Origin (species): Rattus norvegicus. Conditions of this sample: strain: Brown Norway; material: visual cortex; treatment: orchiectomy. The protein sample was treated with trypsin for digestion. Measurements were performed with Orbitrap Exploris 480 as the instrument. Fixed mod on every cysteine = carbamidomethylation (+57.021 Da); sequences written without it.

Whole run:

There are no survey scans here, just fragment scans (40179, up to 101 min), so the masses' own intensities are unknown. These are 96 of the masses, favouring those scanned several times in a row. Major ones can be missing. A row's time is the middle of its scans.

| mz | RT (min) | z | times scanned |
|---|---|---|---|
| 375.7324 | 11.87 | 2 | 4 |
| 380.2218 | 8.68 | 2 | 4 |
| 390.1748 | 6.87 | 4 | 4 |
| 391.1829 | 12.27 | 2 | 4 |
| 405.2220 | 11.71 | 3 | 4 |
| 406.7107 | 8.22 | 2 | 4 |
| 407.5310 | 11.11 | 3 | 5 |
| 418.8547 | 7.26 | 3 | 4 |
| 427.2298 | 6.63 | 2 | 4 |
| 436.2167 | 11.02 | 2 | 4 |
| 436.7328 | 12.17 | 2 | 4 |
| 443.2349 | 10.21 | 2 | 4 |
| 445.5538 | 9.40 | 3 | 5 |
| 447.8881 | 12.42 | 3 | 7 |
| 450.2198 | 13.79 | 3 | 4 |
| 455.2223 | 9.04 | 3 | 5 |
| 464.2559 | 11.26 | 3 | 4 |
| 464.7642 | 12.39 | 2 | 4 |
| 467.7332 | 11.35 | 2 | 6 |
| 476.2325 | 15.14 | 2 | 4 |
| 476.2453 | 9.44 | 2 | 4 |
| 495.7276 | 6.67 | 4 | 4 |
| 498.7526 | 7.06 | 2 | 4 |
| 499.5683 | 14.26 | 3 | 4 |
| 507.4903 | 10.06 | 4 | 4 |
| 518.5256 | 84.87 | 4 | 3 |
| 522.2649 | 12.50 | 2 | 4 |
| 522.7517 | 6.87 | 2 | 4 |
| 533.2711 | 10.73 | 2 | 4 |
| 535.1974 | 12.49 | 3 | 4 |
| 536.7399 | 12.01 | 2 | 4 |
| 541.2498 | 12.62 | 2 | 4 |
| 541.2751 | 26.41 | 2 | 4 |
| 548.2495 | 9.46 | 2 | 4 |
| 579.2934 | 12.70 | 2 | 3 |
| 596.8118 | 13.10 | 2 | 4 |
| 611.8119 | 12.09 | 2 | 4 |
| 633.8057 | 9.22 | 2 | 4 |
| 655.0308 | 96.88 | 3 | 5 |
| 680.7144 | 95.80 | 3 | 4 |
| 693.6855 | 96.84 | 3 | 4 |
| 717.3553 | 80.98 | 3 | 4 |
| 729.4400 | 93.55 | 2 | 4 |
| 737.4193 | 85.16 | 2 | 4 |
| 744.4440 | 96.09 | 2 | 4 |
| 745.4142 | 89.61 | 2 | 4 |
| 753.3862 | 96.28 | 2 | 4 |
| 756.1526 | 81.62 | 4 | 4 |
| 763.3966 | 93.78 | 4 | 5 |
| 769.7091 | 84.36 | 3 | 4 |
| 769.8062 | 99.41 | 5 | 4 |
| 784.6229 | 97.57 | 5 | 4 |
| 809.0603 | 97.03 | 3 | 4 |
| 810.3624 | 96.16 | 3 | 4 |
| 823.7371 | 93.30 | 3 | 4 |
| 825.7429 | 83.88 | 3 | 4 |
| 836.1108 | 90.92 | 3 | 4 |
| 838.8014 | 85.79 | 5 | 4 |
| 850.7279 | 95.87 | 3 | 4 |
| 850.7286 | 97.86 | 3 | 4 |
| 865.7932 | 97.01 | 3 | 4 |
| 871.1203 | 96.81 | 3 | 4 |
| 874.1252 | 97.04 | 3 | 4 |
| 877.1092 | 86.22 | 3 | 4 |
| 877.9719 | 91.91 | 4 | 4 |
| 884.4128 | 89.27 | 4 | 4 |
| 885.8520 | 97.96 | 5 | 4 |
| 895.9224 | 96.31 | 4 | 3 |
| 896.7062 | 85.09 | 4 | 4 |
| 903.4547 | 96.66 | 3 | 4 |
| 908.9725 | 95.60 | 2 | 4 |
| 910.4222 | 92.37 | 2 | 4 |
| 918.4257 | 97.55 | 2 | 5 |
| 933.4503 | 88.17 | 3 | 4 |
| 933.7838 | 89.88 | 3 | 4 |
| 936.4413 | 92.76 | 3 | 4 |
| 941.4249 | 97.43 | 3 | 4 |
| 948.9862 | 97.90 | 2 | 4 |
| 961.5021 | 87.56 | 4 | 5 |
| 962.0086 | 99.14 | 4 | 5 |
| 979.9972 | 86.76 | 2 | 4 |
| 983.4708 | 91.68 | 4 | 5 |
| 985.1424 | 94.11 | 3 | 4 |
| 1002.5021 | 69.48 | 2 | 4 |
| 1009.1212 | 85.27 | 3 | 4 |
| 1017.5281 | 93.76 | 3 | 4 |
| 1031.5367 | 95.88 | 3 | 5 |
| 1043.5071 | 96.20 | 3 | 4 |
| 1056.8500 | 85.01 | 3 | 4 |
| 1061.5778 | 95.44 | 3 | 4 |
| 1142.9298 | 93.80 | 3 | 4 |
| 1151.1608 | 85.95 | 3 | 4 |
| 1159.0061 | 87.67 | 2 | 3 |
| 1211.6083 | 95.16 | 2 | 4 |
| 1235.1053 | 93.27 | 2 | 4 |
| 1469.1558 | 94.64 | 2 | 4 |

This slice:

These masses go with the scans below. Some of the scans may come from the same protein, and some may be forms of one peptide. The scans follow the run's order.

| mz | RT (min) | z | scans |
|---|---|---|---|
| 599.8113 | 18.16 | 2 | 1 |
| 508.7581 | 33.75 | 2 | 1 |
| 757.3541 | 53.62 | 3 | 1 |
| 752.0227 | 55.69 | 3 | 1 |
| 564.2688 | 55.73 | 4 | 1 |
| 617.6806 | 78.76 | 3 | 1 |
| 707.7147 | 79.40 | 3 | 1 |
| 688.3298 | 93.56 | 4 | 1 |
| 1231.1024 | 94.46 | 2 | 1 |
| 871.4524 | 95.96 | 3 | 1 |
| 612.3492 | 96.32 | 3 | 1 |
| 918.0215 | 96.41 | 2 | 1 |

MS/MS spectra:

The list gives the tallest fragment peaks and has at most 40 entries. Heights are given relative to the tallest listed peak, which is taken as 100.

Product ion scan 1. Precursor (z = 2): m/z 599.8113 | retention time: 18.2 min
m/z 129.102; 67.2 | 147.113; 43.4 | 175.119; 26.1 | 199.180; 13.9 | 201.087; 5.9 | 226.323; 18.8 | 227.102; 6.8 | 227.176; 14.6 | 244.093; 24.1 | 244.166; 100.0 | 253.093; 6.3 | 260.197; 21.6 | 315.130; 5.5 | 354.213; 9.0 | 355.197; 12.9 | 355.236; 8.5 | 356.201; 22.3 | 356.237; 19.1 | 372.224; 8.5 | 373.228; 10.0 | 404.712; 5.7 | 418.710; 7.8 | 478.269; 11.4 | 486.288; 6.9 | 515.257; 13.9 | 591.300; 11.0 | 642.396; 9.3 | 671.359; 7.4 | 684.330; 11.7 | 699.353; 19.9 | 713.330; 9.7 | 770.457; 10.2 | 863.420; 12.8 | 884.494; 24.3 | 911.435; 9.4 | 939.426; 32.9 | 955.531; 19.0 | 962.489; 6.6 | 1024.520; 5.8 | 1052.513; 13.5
Fragment assignments: y1-H2O 129.102, y1 147.113, b3 244.093, y2 260.197, b4 315.130, y8 2+ 478.269, y4 486.288, p-NH3 2+ 591.300, y5 642.396, b7 713.330, y6 770.457, y7 884.494, a9 911.435, b9 939.426, y8 955.531, a10 1024.520, b10 1052.513
Best hit: GGEANQRPELK
Match confidence: firm, 99%
From: Dystroglycan 1 (Dag1, F1M8K0)

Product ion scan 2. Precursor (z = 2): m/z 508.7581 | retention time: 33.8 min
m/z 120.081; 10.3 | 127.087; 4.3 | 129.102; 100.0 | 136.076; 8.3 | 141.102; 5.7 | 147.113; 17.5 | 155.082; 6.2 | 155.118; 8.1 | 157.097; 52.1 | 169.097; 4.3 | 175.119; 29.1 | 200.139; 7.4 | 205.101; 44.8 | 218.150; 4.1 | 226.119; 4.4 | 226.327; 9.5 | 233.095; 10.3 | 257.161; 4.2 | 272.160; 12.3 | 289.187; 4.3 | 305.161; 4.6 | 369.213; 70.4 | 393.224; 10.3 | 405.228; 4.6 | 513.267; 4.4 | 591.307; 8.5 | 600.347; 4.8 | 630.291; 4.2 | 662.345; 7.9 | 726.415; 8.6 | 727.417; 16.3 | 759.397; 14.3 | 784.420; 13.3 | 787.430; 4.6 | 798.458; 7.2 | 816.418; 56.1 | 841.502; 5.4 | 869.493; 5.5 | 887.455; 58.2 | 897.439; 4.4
Fragment assignments: y2-H2O 157.097, a2 205.101, b2 233.095, y3 272.160, y4 369.213, b6-H2O 630.291, y8 784.420, y9-H2O 897.439
Best hit: TMTDKAPPGV
Match confidence: good, 90%
From: Calcium/calmodulin-dependent protein kinase II inhibitor 1 (Camk2n1, Q9JI15)
Likely co-fragmented peptide: KAGPAWMVR, 2+, precursor 508.28. Ions: y1 175.119, b2 200.139, b3 257.161, y3 405.228, y4 591.307, y5 662.345, y6 759.397, y7 816.418, y8 887.455

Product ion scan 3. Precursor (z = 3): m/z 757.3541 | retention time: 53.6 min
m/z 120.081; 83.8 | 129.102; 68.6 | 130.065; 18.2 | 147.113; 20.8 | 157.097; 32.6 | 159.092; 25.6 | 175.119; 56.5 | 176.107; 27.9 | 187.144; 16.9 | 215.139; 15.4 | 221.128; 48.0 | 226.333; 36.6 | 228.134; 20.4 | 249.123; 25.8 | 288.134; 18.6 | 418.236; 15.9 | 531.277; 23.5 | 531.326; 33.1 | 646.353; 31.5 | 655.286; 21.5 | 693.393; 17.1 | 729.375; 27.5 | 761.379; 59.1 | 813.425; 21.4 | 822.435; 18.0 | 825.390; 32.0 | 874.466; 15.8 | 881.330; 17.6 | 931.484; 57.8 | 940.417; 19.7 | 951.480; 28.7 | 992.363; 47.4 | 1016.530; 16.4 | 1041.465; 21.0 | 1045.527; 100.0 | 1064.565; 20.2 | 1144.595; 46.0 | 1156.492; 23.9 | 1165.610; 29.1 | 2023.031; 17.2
Fragment assignments: F immonium 120.081, y1-H2O 129.102, y1 147.113, y6 693.393, y7 822.435, y8 951.480, b8 992.363, y9 1064.565, y10 1165.610
Best hit: M(ox)DQDKDDQITLEEFKEAAK
Match confidence: firm, 99%
From: Hippocalcin-like protein 4 (Hpcal4, P35332)
Likely co-fragmented peptide: FTGIKHEWQVNGLDDIKDR, 3+, precursor 757.72. Ions: y1 175.119, b2 249.123, y4 531.326, y5 646.353, y6 761.379, b7 813.425, y7 874.466, y8 931.484, y9 1045.527, y10 1144.595, y17 2023.031

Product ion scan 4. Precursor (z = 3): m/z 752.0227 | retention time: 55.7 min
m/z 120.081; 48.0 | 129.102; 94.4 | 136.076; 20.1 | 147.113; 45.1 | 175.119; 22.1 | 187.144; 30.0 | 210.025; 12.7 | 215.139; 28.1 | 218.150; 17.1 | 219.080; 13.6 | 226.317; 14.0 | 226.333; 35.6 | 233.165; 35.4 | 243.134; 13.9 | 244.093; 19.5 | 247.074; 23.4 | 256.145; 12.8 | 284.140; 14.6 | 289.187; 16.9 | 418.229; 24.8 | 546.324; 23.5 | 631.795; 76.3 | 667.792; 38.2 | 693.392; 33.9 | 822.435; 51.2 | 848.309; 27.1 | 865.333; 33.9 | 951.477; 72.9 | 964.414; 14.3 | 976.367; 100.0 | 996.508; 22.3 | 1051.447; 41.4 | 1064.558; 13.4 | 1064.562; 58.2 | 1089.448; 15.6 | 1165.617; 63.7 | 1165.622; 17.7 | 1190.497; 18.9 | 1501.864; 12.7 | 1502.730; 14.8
Against scan 3, the neutral mass is about 15.99 Da lighter. Shared peaks include that scan's y1, y6, y7, y8, y9 and y10. Moved by the same mass: scan 3's b8 to 976.367.
Fragment assignments: F immonium 120.081, y1-H2O 129.102, y1 147.113, internal-IT-CO 187.144, internal-IT 215.139, y2 218.150, a2 219.080, internal-LE 243.134, internal-DQ 244.093, b2 247.074, y3 289.187, y4 418.229, y5 546.324, y6 693.392, y7 822.435, b7 848.309, y8 951.477, b8 976.367, y9 1064.562, b9 1089.448, y10 1165.617, b10 1190.497
Best hit: MDQDKDDQITLEEFKEAAK
Match confidence: firm, 99%
From: Hippocalcin-like protein 4 (Hpcal4, P35332)

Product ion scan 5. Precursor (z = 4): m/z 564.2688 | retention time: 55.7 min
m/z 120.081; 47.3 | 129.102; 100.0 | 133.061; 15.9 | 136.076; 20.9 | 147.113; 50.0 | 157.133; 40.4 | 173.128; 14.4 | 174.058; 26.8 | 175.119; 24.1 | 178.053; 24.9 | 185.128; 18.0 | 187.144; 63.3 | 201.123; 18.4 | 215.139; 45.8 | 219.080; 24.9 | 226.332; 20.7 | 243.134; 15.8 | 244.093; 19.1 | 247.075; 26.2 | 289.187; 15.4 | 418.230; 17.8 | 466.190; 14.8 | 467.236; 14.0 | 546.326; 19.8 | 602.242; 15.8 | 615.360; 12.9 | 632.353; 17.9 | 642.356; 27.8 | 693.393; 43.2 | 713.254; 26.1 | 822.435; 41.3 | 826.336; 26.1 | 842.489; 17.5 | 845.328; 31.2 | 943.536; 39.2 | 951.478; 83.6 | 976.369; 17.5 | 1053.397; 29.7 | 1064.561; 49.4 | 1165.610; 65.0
Same neutral mass as scan 4, in a different charge state and at about the same time. Shared peaks include scan 4's y3, y4, y5, y6, y7, y8, y9 and y10.
Fragment assignments: F immonium 120.081, y1-H2O 129.102, y1 147.113, internal-IT-CO 187.144, y2-NH3 201.123, internal-IT 215.139, a2 219.080, internal-LE 243.134, internal-DQ 244.093, b2 247.075, y3 289.187, y4 418.230, y8-H2O 2+ 467.236, y5 546.326, y6 693.393, y7 822.435, y8 951.478, b8 976.369, y9 1064.561, y10 1165.610
Best hit: MDQDKDDQITLEEFKEAAK
Match confidence: firm, 99%
From: Hippocalcin-like protein 4 (Hpcal4, P35332)

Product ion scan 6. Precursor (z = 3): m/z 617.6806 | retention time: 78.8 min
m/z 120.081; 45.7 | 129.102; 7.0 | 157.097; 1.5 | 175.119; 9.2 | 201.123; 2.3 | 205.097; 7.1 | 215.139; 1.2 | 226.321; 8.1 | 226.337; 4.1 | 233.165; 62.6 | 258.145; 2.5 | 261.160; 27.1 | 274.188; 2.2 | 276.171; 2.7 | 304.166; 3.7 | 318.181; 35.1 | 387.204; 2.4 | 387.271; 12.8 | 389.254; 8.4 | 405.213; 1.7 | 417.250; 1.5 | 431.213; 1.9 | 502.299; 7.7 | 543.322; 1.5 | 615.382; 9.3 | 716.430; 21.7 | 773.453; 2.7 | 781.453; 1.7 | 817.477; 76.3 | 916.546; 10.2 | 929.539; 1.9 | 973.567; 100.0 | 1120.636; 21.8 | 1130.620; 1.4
Fragment assignments: y1-H2O 129.102, b2 215.139
Best hit: ITRLEM(ox)LEIIEAIYK
Match confidence: tentative, 50%
Close rivals: RMLLGRHNLEQDLVR at M+1 (speculative, 20%)
From: Hippocalcin-like protein 4 (Hpcal4, P35332), if the peptide is right

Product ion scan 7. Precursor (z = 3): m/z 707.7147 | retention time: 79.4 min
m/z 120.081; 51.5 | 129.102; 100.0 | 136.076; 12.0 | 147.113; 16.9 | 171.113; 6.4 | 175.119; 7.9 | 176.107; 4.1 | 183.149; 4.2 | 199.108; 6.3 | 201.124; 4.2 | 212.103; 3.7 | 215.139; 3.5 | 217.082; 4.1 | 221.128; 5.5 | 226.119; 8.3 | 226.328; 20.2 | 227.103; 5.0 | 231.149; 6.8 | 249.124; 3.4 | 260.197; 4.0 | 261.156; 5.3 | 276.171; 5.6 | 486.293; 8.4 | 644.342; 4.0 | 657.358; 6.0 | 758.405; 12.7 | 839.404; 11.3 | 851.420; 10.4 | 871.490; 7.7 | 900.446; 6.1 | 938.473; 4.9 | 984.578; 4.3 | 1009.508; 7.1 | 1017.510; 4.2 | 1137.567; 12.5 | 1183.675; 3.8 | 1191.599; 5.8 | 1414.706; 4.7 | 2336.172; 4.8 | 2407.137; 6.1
Fragment assignments: F immonium 120.081, y1-H2O 129.102, y1 147.113, a2 171.113, b2 199.108, y2 260.197, y4 486.293, y6 657.358, y7 758.405, b7 839.404, y8 871.490, b8 938.473, y9 984.578, b9 1009.508, b10 1137.567, y11 1183.675
Best hit: TPFQVEHVAQLLTGNPELK
Match confidence: firm, 99%
From: m7GpppX diphosphatase (Dcps, Q8K4F7)

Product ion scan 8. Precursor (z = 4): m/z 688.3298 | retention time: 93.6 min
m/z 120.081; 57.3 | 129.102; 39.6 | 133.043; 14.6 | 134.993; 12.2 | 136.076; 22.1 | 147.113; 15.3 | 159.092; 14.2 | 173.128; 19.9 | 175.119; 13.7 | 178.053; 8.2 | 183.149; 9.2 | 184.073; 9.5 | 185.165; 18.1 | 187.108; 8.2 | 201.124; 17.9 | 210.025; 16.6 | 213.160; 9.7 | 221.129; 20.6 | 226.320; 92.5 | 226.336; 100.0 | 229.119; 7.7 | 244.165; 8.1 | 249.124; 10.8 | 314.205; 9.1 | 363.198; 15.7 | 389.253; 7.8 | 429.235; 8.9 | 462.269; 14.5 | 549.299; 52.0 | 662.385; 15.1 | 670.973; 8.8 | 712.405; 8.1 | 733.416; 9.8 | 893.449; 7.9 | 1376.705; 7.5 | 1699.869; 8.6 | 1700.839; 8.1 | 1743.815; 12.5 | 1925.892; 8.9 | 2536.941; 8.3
Fragment assignments: F immonium 120.081, C(cam) immonium 133.043, y1 175.119, a2 221.129, b2 249.124, y3 363.198, y4 462.269, y5 549.299, y6 662.385, y7 733.416, y8 893.449, y14 1700.839
Best hit: TFDKN(deam)GDGTIDFREFICALSVTSR
Match confidence: tentative, 40%
From: Hippocalcin-like protein 4 (Hpcal4, P35332), if the peptide is right

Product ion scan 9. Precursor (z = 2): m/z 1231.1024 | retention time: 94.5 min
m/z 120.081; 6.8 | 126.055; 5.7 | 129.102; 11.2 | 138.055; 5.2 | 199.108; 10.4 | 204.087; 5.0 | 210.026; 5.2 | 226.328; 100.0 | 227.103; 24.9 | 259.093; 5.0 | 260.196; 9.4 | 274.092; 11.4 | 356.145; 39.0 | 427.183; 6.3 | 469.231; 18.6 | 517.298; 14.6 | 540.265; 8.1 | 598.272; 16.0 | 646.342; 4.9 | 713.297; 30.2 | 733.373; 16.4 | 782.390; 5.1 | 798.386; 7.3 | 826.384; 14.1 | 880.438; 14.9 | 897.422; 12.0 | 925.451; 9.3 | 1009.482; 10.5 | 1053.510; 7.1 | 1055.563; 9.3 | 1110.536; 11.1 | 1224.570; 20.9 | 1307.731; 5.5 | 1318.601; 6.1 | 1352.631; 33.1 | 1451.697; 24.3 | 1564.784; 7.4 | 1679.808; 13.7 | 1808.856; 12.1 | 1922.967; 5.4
Fragment assignments: F immonium 120.081, y1-H2O 129.102, y2 260.196, internal-PEE 356.145, internal-APEE 427.183, internal-PEEL 469.231, y4 517.298, b5 540.265, internal-PEELE 598.272, y5 646.342, internal-PEELED 713.297, y6 733.373, b7 782.390, y7 880.438, b8 897.422, y8 1009.482, y9 1110.536, y10 1224.570, y11 1352.631, y12 1451.697, y13 1564.784, y14 1679.808, y15 1808.856
Best hit: LAPEELEDLVQNTEFSEQELK
Match confidence: firm, 99%
From: Hippocalcin-like protein 4 (Hpcal4, P35332)

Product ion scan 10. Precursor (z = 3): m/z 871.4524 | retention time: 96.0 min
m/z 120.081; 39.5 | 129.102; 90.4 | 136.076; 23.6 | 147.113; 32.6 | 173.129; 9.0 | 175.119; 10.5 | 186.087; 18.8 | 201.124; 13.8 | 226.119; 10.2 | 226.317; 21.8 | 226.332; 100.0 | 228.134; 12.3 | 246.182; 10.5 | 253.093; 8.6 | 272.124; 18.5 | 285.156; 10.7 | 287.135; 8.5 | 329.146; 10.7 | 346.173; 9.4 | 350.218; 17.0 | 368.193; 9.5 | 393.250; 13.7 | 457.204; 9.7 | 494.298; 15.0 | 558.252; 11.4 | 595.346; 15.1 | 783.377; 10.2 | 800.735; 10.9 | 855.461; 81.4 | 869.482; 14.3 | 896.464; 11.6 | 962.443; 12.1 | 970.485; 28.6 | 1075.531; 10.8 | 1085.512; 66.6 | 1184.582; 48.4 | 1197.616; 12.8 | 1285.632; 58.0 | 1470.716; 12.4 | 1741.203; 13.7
Fragment assignments: F immonium 120.081, y1-H2O 129.102, Y immonium 136.076, y1 147.113, b9 962.443, b10 1075.531, y9 1197.616, b12-NH3 1285.632
Best hit: GFLKDCPSGILNLEEFQQLYIK
Match confidence: tentative, 60%
From: Hippocalcin-like protein 4 (Hpcal4, P35332), if the peptide is right
Likely co-fragmented peptide: VIHDNFGIVEGLM(ox)TTVHAITATQK, 3+, precursor 871.12. Ions: b3 350.218, b7 783.377, y8 869.482, b8 896.464

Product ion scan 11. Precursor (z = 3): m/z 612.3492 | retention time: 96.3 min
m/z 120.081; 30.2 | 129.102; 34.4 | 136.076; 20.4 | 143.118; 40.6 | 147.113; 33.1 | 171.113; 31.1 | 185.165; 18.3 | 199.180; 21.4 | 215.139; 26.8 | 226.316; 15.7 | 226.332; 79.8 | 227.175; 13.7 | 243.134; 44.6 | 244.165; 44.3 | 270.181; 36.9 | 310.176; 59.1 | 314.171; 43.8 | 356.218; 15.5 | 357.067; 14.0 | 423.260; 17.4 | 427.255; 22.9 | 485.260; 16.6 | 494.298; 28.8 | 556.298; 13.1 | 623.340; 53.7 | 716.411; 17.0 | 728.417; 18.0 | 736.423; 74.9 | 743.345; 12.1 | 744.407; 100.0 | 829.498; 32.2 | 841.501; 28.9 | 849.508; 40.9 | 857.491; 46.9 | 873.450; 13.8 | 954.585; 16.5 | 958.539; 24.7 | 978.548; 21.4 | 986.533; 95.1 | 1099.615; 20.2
Fragment assignments: y1-H2O 129.102, Y immonium 136.076, y1 147.113, internal-II-CO 199.180, b2 215.139, internal-II 227.175, internal-LE 243.134, y2 310.176, internal-IEA 314.171, internal-LEI 356.218, y3 423.260, internal-IIEA 427.255, b8-NH3 2+ 485.260, y4 494.298, y5 623.340, a6 716.411, y6 736.423, b6 744.407, a7 829.498, y7 849.508, b7 857.491, a8 958.539, y8 978.548, b8 986.533, b9 1099.615
Best hit: ITRLEMLEIIEAIYK
Match confidence: firm, 99%
From: Hippocalcin-like protein 4 (Hpcal4, P35332)
Likely co-fragmented peptide: GIVLLEELLPK, 2+, precursor 612.38. Ions: b2 171.113, y2 244.165, b3 270.181, y6 728.417, y7 841.501, y8 954.585

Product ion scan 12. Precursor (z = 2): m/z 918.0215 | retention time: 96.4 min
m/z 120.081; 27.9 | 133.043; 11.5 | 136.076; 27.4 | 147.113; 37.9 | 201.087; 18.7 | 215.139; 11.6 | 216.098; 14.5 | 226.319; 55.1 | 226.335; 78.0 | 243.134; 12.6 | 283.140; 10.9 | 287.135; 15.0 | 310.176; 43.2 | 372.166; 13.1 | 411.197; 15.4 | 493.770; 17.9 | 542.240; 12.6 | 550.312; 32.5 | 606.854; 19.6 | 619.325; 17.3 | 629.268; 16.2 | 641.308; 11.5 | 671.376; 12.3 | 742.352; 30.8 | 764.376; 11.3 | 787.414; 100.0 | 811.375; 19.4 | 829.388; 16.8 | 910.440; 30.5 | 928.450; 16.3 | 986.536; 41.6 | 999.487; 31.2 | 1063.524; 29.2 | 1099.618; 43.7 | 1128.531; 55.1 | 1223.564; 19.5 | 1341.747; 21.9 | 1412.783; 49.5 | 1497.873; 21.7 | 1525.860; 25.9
Same neutral mass as scan 11, in a different charge state and at about the same time. Recurring here: scan 11's b2, b8, b9, y1 and y2.
Fragment assignments: Y immonium 136.076, y1 147.113, b2 215.139, y2 310.176, b8 2+ 493.770, b9 2+ 550.312, b10 2+ 606.854, b11 2+ 671.376, b8 986.536, b9 1099.618, b11 1341.747, b12 1412.783, a13 1497.873, b13 1525.860
Best hit: ITRLEMLEIIEAIYK
Match confidence: firm, 99%
From: Hippocalcin-like protein 4 (Hpcal4, P35332)
Likely co-fragmented peptide: AYHEQLSVAEITNACFEPANQMVK, 3+, precursor 917.43. Ions: b3 372.166, y5 619.325, b5 629.268, b6 742.352, y7 787.414, b7 829.388, b8 928.450, b9 999.487, y9 1063.524, b10 1128.531

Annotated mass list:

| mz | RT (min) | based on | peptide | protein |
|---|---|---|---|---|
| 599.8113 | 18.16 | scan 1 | GGEANQRPELK | Dag1 |
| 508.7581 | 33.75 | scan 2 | TMTDKAPPGV | Camk2n1 |
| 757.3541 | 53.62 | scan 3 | M(ox)DQDKDDQITLEEFKEAAK | Hpcal4 |
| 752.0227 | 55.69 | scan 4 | MDQDKDDQITLEEFKEAAK | Hpcal4 |
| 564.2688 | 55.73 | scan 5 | MDQDKDDQITLEEFKEAAK | Hpcal4 |
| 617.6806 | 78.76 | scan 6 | ITRLEM(ox)LEIIEAIYK (only a guess) | Hpcal4, if the peptide is right |
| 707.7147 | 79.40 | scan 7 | TPFQVEHVAQLLTGNPELK | Dcps |
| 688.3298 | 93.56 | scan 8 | TFDKN(deam)GDGTIDFREFICALSVTSR (only a guess) | Hpcal4, if the peptide is right |
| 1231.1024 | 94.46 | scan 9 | LAPEELEDLVQNTEFSEQELK | Hpcal4 |
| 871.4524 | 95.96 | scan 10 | GFLKDCPSGILNLEEFQQLYIK (uncertain) | Hpcal4, if the peptide is right |
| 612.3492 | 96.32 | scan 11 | ITRLEMLEIIEAIYK | Hpcal4 |
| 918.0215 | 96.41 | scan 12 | ITRLEMLEIIEAIYK | Hpcal4 |

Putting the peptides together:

- Scans 3, 4, 5, 9, 11 and 12: 3 peptides of Hippocalcin-like protein 4 (Hpcal4, P35332). These scans cover residues 8-28, 116-130 and 158-176 of its 191 residues. Scans 6, 8 and 10 may belong here too.